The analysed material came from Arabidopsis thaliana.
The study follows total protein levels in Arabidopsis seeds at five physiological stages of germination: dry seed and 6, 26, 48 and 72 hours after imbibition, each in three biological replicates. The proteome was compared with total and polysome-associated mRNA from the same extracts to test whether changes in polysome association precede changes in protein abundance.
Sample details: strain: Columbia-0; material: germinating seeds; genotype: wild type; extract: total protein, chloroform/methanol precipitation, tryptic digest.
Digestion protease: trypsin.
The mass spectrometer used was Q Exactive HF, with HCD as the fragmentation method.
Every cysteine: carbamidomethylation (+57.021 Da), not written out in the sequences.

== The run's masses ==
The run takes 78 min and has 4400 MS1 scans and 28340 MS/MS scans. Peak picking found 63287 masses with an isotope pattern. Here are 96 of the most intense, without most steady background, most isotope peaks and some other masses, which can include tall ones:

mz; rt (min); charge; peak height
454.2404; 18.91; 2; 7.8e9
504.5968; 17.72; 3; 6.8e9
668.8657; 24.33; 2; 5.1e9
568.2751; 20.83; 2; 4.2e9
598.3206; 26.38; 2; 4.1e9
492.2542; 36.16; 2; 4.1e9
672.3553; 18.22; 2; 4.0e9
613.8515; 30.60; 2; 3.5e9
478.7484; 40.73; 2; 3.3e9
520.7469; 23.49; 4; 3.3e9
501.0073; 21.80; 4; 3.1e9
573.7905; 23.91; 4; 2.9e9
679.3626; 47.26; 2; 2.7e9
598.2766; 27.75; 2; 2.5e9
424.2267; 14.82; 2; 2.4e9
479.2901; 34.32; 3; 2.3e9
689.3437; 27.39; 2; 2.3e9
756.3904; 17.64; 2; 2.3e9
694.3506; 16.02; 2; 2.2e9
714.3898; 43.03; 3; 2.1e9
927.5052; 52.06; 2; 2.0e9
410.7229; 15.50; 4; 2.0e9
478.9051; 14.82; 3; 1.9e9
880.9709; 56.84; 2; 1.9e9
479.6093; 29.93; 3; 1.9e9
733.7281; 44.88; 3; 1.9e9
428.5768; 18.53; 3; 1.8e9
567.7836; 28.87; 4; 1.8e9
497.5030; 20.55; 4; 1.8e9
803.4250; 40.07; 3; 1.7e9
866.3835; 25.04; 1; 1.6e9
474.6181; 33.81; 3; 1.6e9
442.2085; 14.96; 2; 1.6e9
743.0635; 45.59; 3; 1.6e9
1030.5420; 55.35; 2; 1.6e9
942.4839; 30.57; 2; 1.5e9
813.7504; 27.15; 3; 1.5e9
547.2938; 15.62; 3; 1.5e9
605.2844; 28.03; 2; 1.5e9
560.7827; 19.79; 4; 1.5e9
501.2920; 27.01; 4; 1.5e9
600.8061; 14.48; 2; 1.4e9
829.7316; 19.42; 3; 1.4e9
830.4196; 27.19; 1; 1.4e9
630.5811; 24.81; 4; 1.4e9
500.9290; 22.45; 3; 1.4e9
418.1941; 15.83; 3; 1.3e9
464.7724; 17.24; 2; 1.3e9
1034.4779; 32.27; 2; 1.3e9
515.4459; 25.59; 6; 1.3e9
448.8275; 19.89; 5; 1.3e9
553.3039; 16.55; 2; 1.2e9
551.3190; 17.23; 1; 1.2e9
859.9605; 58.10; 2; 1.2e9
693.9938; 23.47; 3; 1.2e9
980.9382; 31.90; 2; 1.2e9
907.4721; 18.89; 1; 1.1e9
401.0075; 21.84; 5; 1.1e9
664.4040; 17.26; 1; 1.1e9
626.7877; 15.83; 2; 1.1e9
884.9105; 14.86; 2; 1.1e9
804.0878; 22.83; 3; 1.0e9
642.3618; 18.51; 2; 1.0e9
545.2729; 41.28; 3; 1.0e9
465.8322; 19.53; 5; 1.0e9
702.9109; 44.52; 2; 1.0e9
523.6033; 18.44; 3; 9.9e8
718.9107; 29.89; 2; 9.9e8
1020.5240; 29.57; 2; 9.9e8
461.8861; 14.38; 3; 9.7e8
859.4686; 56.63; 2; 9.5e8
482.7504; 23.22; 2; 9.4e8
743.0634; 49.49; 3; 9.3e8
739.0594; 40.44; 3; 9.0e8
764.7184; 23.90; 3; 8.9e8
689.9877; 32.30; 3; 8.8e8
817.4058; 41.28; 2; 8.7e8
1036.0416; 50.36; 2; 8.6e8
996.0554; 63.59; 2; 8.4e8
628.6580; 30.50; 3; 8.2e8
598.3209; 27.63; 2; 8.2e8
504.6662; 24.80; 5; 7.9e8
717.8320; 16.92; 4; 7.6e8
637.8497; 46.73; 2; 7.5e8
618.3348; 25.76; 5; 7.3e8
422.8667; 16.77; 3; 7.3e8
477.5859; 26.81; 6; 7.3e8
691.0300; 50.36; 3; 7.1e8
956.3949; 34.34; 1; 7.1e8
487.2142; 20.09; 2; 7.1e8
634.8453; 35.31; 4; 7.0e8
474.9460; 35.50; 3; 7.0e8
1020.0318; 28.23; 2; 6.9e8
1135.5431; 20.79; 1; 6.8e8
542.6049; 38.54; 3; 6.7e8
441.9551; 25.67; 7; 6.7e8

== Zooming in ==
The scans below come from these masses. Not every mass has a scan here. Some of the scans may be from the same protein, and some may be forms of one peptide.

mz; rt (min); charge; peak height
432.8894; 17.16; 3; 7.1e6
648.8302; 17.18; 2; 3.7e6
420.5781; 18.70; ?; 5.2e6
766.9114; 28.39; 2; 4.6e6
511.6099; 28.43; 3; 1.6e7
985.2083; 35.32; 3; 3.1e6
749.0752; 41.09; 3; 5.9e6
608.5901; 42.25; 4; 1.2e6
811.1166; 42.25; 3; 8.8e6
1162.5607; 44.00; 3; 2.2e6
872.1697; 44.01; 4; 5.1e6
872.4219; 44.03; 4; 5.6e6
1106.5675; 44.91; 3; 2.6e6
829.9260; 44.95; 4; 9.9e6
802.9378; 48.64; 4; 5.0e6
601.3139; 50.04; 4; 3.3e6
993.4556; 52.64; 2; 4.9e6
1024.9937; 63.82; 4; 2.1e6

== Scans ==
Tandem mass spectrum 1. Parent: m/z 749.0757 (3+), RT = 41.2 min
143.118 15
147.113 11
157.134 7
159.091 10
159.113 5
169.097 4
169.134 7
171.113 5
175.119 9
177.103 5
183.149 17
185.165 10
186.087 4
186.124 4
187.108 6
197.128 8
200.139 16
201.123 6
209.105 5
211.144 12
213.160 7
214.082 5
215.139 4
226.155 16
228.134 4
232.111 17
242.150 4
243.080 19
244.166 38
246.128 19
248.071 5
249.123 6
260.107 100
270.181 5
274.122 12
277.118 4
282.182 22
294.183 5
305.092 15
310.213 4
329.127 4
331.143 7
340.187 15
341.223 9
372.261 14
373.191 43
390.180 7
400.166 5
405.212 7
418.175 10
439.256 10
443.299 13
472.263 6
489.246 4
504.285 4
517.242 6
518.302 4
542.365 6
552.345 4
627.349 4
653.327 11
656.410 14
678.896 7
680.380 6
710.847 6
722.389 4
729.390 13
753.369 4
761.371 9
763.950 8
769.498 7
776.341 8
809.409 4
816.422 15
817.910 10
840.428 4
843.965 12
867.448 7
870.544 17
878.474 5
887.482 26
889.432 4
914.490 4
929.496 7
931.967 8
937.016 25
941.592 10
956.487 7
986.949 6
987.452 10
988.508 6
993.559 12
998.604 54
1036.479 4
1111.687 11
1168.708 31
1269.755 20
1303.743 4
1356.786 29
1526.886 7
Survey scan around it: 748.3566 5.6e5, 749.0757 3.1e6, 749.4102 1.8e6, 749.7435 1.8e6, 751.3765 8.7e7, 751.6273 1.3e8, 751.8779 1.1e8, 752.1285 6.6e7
Assigned peaks: 143.118 int GL-CO | 147.113 y1 | 159.113 int VS-CO | 169.097 int VS-H2O | 171.113 int GL | 185.165 int IV-CO | 187.108 int VS | 197.128 int TL-H2O | 200.139 int AK | 201.123 int LS | 213.160 int IV | 215.139 int TL | 226.155 y2-H2O | 228.134 int LN | 232.111 a2 | 242.150 int LGA | 244.166 y2 | 246.128 int CI-CO | 248.071 int SC | 260.107 b2 | 274.122 int CI | 305.092 int SCG | 331.143 int CGL | 372.261 y3 | 373.191 b3 | 418.175 int SCGL | 443.299 y4 | 472.263 b4 | 542.365 y5 | 656.410 y6 | 678.896 y14 2+ | 763.950 y16 2+ | 769.498 y7 | 776.341 b7 | 843.965 y17 2+ | 870.544 y8 | 878.474 y18-H2O 2+ | 887.482 y18 2+ | 889.432 b8 | 937.016 y19 2+ | 993.559 y20 2+ | 998.604 y10 | 1111.687 y11 | 1168.708 y12 | 1269.755 y13 | 1356.786 y14 | 1526.886 y16
Match: VCIVSCGLSTGLGATLNVAKPK
Confidence in the match: 0.99

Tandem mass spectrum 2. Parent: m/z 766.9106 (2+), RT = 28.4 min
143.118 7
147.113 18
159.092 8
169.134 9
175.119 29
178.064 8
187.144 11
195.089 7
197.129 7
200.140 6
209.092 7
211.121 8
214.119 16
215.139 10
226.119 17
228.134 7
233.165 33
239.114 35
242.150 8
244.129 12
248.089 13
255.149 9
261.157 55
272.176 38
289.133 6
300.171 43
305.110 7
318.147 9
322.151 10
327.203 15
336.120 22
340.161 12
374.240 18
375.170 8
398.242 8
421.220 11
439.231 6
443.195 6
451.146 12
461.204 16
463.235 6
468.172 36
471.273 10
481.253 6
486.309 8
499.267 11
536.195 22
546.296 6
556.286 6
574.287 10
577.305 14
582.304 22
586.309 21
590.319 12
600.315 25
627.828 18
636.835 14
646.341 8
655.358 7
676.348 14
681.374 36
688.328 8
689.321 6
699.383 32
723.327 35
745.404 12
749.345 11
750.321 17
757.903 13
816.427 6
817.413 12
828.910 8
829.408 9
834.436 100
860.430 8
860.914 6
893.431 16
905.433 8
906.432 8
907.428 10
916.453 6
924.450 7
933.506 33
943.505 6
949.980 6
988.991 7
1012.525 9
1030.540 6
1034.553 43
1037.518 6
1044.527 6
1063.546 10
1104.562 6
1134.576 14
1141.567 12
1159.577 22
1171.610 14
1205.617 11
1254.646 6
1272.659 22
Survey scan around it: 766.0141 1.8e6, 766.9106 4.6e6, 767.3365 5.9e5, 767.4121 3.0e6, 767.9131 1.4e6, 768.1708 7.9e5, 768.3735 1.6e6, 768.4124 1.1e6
Assigned peaks: 147.113 y1 | 169.134 int VP-CO | 187.144 int IT-CO | 197.129 int VP | 200.140 int IN-CO | 211.121 int TH-CO | 215.139 int IT | 228.134 int IN | 233.165 a2 | 239.114 int TH | 244.129 y2-NH3 | 261.157 b2 | 322.151 int THT-H2O | 340.161 int THT | 374.240 y3 | 439.231 int THTV | 461.204 int PFSE | 471.273 a4 | 481.253 b4-H2O | 499.267 b4 | 574.287 int PFSEI | 577.305 y10-H2O 2+ | 582.304 b5-H2O | 586.309 y10 2+ | 590.319 y5 | 600.315 b5 | 627.828 b11-H2O 2+ | 636.835 b11 2+ | 681.374 b6-H2O | 688.328 int PFSEIN | 699.383 b6 | 757.903 precursor-H2O 2+ | 816.427 y7-H2O | 817.413 y7-NH3 | 834.436 y7 | 933.506 y8 | 943.505 b8 | 1012.525 b9-H2O | 1030.540 b9 | 1034.553 y9 | 1141.567 b10-H2O | 1159.577 b10 | 1171.610 y10 | 1254.646 b11-H2O | 1272.659 b11
Match: FITHTVPFSEINK
Confidence in the match: 0.99

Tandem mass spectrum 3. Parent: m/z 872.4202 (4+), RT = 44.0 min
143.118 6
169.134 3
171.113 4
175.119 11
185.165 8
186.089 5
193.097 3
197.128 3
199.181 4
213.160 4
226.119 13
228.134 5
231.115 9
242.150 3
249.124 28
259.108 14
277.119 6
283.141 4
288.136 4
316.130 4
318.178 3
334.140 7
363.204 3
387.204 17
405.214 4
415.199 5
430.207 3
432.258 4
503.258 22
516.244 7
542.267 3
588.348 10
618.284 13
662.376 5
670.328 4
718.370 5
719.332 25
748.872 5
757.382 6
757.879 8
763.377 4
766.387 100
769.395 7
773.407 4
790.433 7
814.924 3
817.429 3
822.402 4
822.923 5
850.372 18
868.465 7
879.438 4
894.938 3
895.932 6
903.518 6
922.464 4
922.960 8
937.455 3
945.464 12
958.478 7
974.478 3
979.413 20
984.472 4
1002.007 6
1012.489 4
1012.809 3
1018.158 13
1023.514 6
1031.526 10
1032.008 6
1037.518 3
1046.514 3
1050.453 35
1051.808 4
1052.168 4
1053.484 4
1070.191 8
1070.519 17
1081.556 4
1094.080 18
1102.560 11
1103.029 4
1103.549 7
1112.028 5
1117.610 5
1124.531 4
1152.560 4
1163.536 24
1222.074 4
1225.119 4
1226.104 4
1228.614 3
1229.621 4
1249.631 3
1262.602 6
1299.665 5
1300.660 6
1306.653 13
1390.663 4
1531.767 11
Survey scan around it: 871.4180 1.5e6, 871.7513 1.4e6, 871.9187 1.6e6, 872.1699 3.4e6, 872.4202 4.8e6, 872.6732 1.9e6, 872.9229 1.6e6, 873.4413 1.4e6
Assigned peaks: 175.119 y1 | 249.124 a2 | 259.108 b2-H2O | 277.119 b2 | 316.130 b3-H2O | 334.140 b3 | 405.214 int FGVT | 415.199 b4-H2O | 503.258 y5 | 516.244 b5-H2O | 618.284 y6 | 719.332 y7 | 850.372 y8 | 979.413 y9 | 984.472 y26 3+ | 1018.158 y27 3+ | 1046.514 y19-NH3 2+ | 1050.453 y10 | 1070.191 y29 3+ | 1070.519 y29 3+ isotope | 1103.029 b19-H2O 2+ | 1112.028 b19 2+ | 1152.560 b20-H2O 2+ | 1163.536 y11 | 1225.119 y22 2+ | 1262.602 y12 | 1390.663 y13
Match: EFGVTECVNPKDHDKPIQQVIAEMTDGGVDR with an M+2 precursor
Confidence in the match: 0.95

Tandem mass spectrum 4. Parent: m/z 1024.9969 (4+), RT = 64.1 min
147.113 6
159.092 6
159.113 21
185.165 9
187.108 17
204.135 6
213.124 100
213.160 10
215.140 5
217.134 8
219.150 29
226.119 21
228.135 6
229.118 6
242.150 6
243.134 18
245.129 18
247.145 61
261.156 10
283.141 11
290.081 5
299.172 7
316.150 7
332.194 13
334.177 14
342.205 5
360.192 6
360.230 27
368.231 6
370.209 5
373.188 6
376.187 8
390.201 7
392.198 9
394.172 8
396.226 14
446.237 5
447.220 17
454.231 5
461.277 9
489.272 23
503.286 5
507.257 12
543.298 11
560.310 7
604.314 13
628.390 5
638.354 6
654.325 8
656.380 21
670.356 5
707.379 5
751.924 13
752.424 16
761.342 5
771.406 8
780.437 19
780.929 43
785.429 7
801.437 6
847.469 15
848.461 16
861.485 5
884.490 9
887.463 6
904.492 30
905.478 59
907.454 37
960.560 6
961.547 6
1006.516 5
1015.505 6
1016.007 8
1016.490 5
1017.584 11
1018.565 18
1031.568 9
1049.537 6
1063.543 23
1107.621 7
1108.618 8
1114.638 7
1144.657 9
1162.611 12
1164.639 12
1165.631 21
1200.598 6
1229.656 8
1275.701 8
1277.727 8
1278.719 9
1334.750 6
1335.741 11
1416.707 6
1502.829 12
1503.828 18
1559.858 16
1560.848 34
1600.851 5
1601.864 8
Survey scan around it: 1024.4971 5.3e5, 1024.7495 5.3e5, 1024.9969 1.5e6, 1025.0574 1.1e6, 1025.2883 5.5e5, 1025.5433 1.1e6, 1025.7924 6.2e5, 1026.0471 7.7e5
Assigned peaks: 147.113 y1 | 159.092 Imm-W | 159.113 a2 | 187.108 b2 | 316.150 b3 | 454.231 y8 2+ | 638.354 y12 2+ | 907.454 y8 | 1006.516 y9 | 1063.543 y10 | 1162.611 y11 | 1275.701 y12
Match: SVECTGSVQAMIQAFECVHDGWGVAVLVGVPSKDDAFK with an M+3 precursor
Confidence in the match: 0.80
Other candidates: SVECTGSVQAMIQ[+0.9840]AFECVHDGWGVAVLVGVPSKDDAFK with an M+2 precursor (prob. 0.05)
The 1 Da shift has two readings: isotope or deamidation.

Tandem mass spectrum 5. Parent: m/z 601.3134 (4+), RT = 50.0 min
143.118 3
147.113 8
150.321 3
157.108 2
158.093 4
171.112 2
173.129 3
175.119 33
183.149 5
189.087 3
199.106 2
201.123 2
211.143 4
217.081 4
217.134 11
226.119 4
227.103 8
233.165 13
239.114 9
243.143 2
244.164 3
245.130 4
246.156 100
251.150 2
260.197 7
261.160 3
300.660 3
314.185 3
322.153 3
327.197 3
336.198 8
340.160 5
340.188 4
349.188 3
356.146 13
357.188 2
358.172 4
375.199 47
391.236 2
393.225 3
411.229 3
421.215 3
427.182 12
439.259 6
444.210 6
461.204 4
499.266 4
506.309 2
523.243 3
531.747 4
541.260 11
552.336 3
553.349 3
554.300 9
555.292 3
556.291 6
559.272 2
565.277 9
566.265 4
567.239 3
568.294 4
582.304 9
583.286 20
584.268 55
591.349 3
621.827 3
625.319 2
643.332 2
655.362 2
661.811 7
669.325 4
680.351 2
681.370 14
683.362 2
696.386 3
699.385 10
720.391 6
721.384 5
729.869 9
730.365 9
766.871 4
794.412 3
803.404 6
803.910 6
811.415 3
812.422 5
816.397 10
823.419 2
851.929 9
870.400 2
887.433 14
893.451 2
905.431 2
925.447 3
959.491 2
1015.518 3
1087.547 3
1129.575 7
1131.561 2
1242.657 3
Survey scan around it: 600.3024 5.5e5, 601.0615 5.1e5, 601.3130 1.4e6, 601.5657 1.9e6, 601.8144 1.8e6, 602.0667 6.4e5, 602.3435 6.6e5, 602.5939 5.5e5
Assigned peaks: 147.113 y1 | 233.165 a2 | 260.197 y2 | 261.160 b2 | 300.660 b5 2+ | 314.185 int NKA | 322.153 int THT-H2O | 340.160 int THT | 391.236 y3 | 444.210 int SEIN | 461.204 int PFSE | 499.266 b4 | 554.300 y4 | 556.291 y9-H2O 2+ | 568.294 y14 3+ | 582.304 b5-H2O | 621.827 y10 2+ | 669.325 y5 | 681.370 b6-H2O | 699.385 b6 | 729.869 y12 2+ | 730.365 y12 2+ isotope | 803.404 y13 2+ | 803.910 y13 2+ isotope | 816.397 y6 | 851.929 y14 2+ | 870.400 y7-NH3 | 887.433 y7 | 1015.518 y8 | 1129.575 y9 | 1242.657 y10
Match: FITHTVPFSEINKAFDYMLK with an M+1 precursor
Confidence in the match: 0.99

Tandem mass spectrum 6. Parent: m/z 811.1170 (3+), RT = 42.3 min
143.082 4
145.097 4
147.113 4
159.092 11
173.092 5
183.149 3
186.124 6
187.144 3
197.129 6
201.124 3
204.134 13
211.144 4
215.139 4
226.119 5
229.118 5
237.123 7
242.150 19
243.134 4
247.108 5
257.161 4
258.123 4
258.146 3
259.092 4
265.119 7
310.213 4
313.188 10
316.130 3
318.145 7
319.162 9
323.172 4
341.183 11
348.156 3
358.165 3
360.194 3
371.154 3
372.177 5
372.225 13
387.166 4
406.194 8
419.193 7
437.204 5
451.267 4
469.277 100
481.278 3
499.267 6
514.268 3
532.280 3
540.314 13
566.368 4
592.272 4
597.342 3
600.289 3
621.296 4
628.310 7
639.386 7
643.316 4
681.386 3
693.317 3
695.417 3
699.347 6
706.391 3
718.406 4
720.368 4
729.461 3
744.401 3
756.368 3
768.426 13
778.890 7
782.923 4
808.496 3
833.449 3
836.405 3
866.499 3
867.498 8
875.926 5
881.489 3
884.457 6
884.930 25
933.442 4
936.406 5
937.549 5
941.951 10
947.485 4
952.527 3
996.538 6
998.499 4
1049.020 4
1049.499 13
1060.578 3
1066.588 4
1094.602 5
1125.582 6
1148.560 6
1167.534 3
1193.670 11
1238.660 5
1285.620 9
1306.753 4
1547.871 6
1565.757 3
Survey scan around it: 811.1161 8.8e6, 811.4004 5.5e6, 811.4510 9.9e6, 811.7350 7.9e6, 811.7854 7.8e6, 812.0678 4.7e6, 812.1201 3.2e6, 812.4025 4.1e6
Assigned peaks: 143.082 b2 | 147.113 y1 | 159.092 Imm-W | 183.149 int PL-CO | 186.124 int GK | 201.124 int EV-CO | 211.144 int PL | 215.139 int IE-CO | 226.119 int PQ | 229.118 int EV | 242.150 b3 | 243.134 int IE | 257.161 y2-H2O | 258.123 int AW | 258.146 y2-NH3 | 259.092 int EE | 310.213 int PLV | 313.188 b4 | 316.130 int WE | 323.172 int PPQ | 372.177 int IEE | 372.225 y3 | 387.166 int AWE | 451.267 y4-H2O | 469.277 y4 | 499.267 b5 | 540.314 y5 | 597.342 b12 2+ | 628.310 b6 | 639.386 y6 | 681.386 int PLVIEE | 699.347 b7 | 718.406 b14 2+ | 756.368 b8 | 768.426 y7 | 782.923 b15 2+ | 867.498 y8 | 884.457 b9 | 996.538 y9 | 1094.602 b11 | 1125.582 y10 | 1193.670 b12 | 1238.660 y11 | 1306.753 b13 | 1547.871 y14
Match: AAVAWEAGKPLVIEEVEVAPPQK
Confidence in the match: 0.99

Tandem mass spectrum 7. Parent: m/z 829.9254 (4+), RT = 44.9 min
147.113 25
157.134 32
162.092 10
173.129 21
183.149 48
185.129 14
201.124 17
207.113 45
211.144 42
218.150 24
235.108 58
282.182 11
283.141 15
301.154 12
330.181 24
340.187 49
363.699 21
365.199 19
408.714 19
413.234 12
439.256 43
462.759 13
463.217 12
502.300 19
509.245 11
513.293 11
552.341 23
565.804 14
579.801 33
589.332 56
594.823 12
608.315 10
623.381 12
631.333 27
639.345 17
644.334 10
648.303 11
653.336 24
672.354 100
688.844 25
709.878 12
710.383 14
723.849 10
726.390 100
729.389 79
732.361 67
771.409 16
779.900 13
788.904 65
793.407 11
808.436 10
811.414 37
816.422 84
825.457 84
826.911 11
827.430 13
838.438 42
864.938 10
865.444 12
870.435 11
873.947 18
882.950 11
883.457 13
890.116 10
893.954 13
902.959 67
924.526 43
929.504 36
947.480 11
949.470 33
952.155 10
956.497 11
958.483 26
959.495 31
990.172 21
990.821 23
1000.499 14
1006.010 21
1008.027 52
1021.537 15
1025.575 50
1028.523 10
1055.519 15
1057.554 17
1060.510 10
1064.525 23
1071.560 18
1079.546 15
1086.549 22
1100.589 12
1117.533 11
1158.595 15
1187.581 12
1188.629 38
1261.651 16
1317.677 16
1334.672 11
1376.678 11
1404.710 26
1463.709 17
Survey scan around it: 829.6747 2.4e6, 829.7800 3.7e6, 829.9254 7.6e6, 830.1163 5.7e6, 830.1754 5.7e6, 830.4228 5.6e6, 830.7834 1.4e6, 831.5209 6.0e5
Assigned peaks: 147.113 y1 | 183.149 int PI-CO | 201.124 y2-NH3 | 207.113 a2 | 211.144 int PI | 218.150 y2 | 235.108 b2 | 330.181 b3-H2O | 363.699 y7 2+ | 413.234 y8 2+ | 463.217 b4 | 502.300 y5 | 513.293 y10 2+ | 579.801 b10 2+ | 589.332 y6 | 594.823 y11 2+ | 644.334 b11-H2O 2+ | 653.336 b11 2+ | 709.878 b12 2+ | 710.383 b12 2+ isotope | 726.390 y7 | 729.389 b13-H2O 2+ | 779.900 b14-H2O 2+ | 788.904 b14 2+ | 808.436 y8-NH3 | 825.457 y8 | 826.911 y15 2+ | 870.435 y16 2+ | 873.947 b16-H2O 2+ | 882.950 b16 2+ | 883.457 b16 2+ isotope | 890.116 y24 3+ | 924.526 y9 | 947.480 b17-H2O 2+ | 949.470 y18 2+ | 956.497 b17 2+ | 990.172 y27 3+ | 1000.499 b27 3+ | 1006.010 y19 2+ | 1021.537 b9 | 1025.575 y10 | 1055.519 b19-H2O 2+ | 1064.525 b19 2+ | 1079.546 y20 2+ | 1158.595 b10 | 1187.581 b21-H2O 2+ | 1188.629 y11 | 1317.677 y12 | 1334.672 y24 2+ | 1404.710 y13
Match: FSIN[+0.9840]GKPIYHFLGTSTFSEYTVVHSGQVAK with an M+1 precursor
Confidence in the match: 0.90

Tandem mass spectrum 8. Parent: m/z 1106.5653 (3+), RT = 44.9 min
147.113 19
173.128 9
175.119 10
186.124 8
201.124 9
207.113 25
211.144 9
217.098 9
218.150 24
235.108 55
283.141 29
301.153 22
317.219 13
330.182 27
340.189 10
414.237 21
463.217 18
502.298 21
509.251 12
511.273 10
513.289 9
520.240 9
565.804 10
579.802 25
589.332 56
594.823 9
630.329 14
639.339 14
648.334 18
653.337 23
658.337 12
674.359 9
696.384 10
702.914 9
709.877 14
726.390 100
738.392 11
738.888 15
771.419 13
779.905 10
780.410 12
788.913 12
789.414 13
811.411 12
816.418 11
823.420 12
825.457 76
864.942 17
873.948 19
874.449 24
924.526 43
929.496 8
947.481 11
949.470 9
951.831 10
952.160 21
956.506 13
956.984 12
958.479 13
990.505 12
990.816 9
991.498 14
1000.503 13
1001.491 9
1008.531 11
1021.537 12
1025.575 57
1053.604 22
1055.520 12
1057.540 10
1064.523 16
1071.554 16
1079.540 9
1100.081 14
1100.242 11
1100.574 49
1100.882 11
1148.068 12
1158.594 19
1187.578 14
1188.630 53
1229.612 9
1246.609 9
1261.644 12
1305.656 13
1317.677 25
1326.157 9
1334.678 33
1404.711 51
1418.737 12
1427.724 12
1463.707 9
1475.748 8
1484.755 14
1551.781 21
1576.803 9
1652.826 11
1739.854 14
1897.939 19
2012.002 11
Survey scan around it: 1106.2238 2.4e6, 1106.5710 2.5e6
Assigned peaks: 147.113 y1 | 186.124 int GK | 201.124 y2-NH3 | 207.113 a2 | 211.144 int PI | 217.098 b2-H2O | 218.150 y2 | 235.108 b2 | 301.153 int N[+0.9840]GK | 317.219 y3 | 330.182 b3-H2O | 414.237 int IN[+0.9840]GK | 463.217 b4 | 502.298 y5 | 511.273 b9 2+ | 513.289 y10 2+ | 520.240 b5 | 579.802 b10 2+ | 589.332 y6 | 594.823 y11 2+ | 630.329 b6-H2O | 648.334 b6 | 653.337 b11 2+ | 658.337 int PIYHF | 709.877 b12 2+ | 726.390 y7 | 738.392 b13 2+ | 738.888 b13 2+ isotope | 771.419 int PIYHFL | 779.905 b14-H2O 2+ | 780.410 b14-H2O 2+ isotope | 788.913 b14 2+ | 789.414 b14 2+ isotope | 823.420 b15-H2O 2+ | 825.457 y8 | 873.948 b16-H2O 2+ | 874.449 b16-NH3 2+ | 924.526 y9 | 947.481 b17-H2O 2+ | 949.470 y18 2+ | 991.498 b18-NH3 2+ | 1021.537 b9 | 1025.575 y10 | 1055.520 b19-H2O 2+ | 1064.523 b19 2+ | 1079.540 y20 2+ | 1148.068 y21 2+ | 1158.594 b10 | 1187.578 b21-H2O 2+ | 1188.630 y11 | 1229.612 y22 2+ | 1305.656 b11 | 1317.677 y12 | 1326.157 y24-NH3 2+ | 1334.678 y24 2+ | 1404.711 y13 | 1418.737 b12 | 1475.748 b13 | 1484.755 y27 2+ | 1551.781 y14 | 1576.803 b14 | 1652.826 y15 | 1739.854 y16 | 1897.939 y18
Match: FSIN[+0.9840]GKPIYHFLGTSTFSEYTVVHSGQVAK with an M+2 precursor
Confidence in the match: 0.90

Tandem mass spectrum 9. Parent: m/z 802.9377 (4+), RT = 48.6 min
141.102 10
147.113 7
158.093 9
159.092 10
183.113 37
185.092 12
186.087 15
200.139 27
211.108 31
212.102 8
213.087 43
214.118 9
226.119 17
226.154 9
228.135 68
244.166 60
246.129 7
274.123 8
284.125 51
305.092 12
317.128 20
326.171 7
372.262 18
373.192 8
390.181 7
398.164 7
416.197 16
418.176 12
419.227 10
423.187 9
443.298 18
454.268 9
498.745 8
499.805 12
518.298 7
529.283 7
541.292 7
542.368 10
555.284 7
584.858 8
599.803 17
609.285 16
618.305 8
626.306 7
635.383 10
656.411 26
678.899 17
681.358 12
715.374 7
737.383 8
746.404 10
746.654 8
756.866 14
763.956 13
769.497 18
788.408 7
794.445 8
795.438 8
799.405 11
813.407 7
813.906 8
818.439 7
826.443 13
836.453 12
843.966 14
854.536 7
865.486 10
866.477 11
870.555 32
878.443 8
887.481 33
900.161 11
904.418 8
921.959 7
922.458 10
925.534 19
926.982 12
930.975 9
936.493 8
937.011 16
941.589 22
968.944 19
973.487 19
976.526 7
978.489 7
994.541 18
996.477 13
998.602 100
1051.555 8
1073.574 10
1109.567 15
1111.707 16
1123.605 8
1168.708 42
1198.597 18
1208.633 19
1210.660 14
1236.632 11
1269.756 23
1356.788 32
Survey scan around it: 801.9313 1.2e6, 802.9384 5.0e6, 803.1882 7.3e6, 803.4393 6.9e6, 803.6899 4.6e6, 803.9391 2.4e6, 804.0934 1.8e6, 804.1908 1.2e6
Relative to scan 1, this peptide measures about 963.52 Da heavier. Recurring here: scan 1's y12, y13, y14, y14 2+, y16 2+, y17 2+, y18 2+ and y19 2+.
Assigned peaks: 147.113 y1 | 185.092 int PD-CO | 200.139 a2 | 211.108 b2-NH3 | 212.102 int NP | 213.087 int PD | 214.118 int NV | 226.154 y2-H2O | 228.135 b2 | 244.166 y2 | 246.129 int CI-CO | 274.123 int CI | 284.125 int PDA | 305.092 int SCG | 326.171 int PLD | 372.262 y3 | 373.192 int VCI | 418.176 int SCGL | 423.187 b4-NH3 | 443.298 y4 | 454.268 int PLDK | 499.805 y10 2+ | 542.368 y5 | 584.858 y12 2+ | 635.383 y13 2+ | 656.411 y6 | 678.899 y14 2+ | 763.956 y16 2+ | 769.497 y7 | 843.966 y17 2+ | 887.481 y18 2+ | 900.161 y26 3+ | 937.011 y19 2+ | 941.589 y9 | 994.541 y29 3+ | 998.602 y10 | 1073.574 y21 2+ | 1168.708 y12 | 1269.756 y13 | 1356.788 y14
Match: INPDAPLDKVCIVSCGLSTGLGATLNVAKPK
Confidence in the match: 0.99

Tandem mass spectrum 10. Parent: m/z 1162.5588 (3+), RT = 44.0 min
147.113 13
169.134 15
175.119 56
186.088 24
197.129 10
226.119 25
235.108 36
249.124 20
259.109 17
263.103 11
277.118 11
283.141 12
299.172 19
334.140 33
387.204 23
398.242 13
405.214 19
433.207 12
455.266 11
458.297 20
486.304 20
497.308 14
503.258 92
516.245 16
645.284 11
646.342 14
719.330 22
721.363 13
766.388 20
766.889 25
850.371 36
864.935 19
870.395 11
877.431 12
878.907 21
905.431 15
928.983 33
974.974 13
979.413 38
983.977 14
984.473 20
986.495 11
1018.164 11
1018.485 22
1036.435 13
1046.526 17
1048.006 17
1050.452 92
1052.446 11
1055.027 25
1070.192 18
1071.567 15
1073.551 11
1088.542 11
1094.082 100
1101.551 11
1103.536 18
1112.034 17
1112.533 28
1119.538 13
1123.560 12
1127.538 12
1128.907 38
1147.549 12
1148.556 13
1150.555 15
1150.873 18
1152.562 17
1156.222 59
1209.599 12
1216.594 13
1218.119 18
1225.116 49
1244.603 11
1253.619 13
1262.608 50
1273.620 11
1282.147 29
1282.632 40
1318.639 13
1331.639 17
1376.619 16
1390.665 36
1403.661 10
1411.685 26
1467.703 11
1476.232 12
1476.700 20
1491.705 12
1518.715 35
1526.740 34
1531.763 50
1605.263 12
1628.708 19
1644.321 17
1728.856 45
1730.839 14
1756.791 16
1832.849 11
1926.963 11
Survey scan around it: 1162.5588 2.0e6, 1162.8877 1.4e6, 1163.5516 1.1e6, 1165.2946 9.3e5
Assigned peaks: 175.119 y1 | 249.124 a2 | 259.109 b2-H2O | 277.118 b2 | 334.140 b3 | 405.214 a4 | 433.207 b4 | 503.258 y5 | 516.245 b5-H2O | 645.284 b6-H2O | 719.330 y7 | 721.363 int PKDHDK | 850.371 y8 | 864.935 y16 2+ | 870.395 b15-NH3 2+ | 878.907 b15 2+ | 928.983 y17 2+ | 974.974 b17-H2O 2+ | 979.413 y9 | 983.977 b17 2+ | 984.473 b17 2+ isotope | 986.495 y18 2+ | 1036.435 b9 | 1046.526 y19-NH3 2+ | 1048.006 b18 2+ | 1050.452 y10 | 1055.027 y19 2+ | 1070.192 y29 3+ | 1103.536 b19-NH3 2+ | 1112.034 b19 2+ | 1112.533 y20 2+ | 1152.562 b20-H2O 2+ | 1156.222 precursor-H2O 3+ | 1209.599 b21-NH3 2+ | 1216.594 y22-NH3 2+ | 1218.119 b21 2+ | 1225.116 y22 2+ | 1244.603 y12-H2O | 1253.619 b22 2+ | 1262.608 y12 | 1273.620 y23-NH3 2+ | 1282.147 y23 2+ | 1376.619 b12 | 1390.665 y13 | 1411.685 y25 2+ | 1467.703 y26-NH3 2+ | 1476.232 y26 2+ | 1491.705 b26 2+ | 1518.715 y14 | 1526.740 y27 2+ | 1628.708 b14 | 1728.856 y16 | 1756.791 b15
Match: EFGVTECVNPKDHDKPIQQVIAEMTDGGVDR with an M+1 precursor
Confidence in the match: 0.99

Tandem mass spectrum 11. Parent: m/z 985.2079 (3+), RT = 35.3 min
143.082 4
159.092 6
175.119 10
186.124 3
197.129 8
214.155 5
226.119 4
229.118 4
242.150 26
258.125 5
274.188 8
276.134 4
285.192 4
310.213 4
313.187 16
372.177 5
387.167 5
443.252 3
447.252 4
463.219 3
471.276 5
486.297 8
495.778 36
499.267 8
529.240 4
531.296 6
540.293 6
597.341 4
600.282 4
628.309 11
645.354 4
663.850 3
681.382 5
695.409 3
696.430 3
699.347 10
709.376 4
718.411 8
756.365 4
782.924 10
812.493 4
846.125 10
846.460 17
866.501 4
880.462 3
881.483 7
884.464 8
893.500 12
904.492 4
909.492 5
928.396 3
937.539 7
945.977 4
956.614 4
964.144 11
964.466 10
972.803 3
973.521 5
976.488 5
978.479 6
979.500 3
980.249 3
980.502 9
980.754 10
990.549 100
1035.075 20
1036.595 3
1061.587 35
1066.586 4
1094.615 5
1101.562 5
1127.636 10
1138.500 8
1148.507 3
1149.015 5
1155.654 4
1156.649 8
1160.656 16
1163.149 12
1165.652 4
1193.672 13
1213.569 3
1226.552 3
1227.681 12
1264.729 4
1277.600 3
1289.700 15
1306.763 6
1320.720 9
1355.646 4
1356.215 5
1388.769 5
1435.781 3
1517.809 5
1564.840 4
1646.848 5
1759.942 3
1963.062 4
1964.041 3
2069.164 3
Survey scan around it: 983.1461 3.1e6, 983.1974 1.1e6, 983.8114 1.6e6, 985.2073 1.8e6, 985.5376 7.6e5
Assigned peaks: 143.082 b2 | 159.092 Imm-W | 175.119 y1 | 186.124 int GK | 214.155 a3 | 226.119 int PQ | 229.118 int EV | 242.150 b3 | 258.125 int AW | 274.188 y2 | 285.192 a4 | 310.213 int PLV | 313.187 b4 | 372.177 int IEE | 387.167 int AWE | 447.252 y7 2+ | 471.276 a5 | 495.778 y8 2+ | 499.267 b5 | 531.296 y9 2+ | 540.293 y4 | 597.341 b12 2+ | 628.309 b6 | 645.354 y11 2+ | 681.382 int PLVIEE | 699.347 b7 | 756.365 b8 | 782.924 b15 2+ | 880.462 y15 2+ | 884.464 b9 | 893.500 y7 | 904.492 y24 3+ | 973.521 y8-NH3 | 990.549 y8 | 1035.075 y18 2+ | 1061.587 y9 | 1127.636 y20 2+ | 1160.656 y10 | 1163.149 y21 2+ | 1193.672 b12 | 1227.681 y22 2+ | 1289.700 y11 | 1306.763 b13 | 1320.720 y23 2+ | 1388.769 y12 | 1517.809 y13 | 1564.840 b15 | 1646.848 y14 | 1759.942 y15 | 1963.062 b19 | 2069.164 y18
Match: AAVAWEAGKPLVIEEVEVAPPQKHEVR with an M+1 precursor
Confidence in the match: 0.99

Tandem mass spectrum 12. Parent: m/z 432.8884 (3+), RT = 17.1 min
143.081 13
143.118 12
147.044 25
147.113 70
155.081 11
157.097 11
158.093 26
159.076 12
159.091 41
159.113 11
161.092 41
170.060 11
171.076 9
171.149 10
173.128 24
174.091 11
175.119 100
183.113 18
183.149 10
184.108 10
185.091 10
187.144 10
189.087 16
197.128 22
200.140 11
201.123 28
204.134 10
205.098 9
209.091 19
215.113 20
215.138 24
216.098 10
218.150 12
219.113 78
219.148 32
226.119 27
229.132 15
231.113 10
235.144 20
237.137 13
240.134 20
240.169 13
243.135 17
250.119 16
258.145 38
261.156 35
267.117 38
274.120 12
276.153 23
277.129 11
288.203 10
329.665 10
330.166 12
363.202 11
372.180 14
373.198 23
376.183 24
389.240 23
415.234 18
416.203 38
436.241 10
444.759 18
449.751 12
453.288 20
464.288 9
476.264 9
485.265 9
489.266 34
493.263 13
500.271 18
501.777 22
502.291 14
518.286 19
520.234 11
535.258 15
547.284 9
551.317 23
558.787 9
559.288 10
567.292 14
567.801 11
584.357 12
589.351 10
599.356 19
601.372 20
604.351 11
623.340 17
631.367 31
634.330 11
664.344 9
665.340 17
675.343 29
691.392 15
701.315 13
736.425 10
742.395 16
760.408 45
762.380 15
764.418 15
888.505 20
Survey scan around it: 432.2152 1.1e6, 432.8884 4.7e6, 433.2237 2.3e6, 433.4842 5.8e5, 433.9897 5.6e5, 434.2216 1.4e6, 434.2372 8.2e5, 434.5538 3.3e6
Assigned peaks: 147.113 y1 | 258.145 y2-H2O | 267.117 a2 | 276.153 y2 | 389.240 y3 | 436.241 y7-NH3 2+ | 444.759 y7 2+ | 493.263 y8-NH3 2+ | 500.271 y4-H2O | 501.777 y8 2+ | 518.286 y4 | 558.787 y9-NH3 2+ | 559.288 y9-NH3 2+ isotope | 567.292 y9 2+ | 631.367 y5 | 742.395 y6-H2O | 760.408 y6 | 888.505 y7
Match: YMNKELELEK
Confidence in the match: 0.99

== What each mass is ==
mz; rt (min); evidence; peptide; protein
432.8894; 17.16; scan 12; YMNKELELEK; ADH1
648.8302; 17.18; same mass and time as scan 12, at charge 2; YMNKELELEK; ADH1
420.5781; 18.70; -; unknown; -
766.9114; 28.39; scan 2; FITHTVPFSEINK; ADH1
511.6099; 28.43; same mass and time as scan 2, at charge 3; FITHTVPFSEINK; ADH1
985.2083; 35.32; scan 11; AAVAWEAGKPLVIEEVEVAPPQKHEVR with an M+1 precursor; ADH1
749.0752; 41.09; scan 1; VCIVSCGLSTGLGATLNVAKPK; ADH1
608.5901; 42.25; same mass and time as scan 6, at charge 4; AAVAWEAGKPLVIEEVEVAPPQK; ADH1
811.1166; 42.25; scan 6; AAVAWEAGKPLVIEEVEVAPPQK; ADH1
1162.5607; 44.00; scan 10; EFGVTECVNPKDHDKPIQQVIAEMTDGGVDR with an M+1 precursor; ADH1
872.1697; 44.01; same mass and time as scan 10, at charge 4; EFGVTECVNPKDHDKPIQQVIAEMTDGGVDR with an M+1 precursor; ADH1
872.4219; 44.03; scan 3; EFGVTECVNPKDHDKPIQQVIAEMTDGGVDR with an M+2 precursor; ADH1
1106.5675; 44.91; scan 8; FSIN[+0.9840]GKPIYHFLGTSTFSEYTVVHSGQVAK with an M+2 precursor; ADH1
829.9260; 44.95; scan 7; FSIN[+0.9840]GKPIYHFLGTSTFSEYTVVHSGQVAK with an M+1 precursor; ADH1
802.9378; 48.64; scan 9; INPDAPLDKVCIVSCGLSTGLGATLNVAKPK; ADH1
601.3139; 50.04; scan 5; FITHTVPFSEINKAFDYMLK with an M+1 precursor; ADH1
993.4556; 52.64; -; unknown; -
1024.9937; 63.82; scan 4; SVECTGSVQAMIQAFECVHDGWGVAVLVGVPSKDDAFK with an M+3 precursor (uncertain); ADH1

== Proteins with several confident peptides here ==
- Scans 1, 2, 3, 4, 5, 6, 7, 8, 9, 10, 11 and 12: 10 peptides of Alcohol dehydrogenase class-P (ADH1, P06525). These scans cover residues 12-38, 133-193, 237-305 and 338-367 of its 379 residues.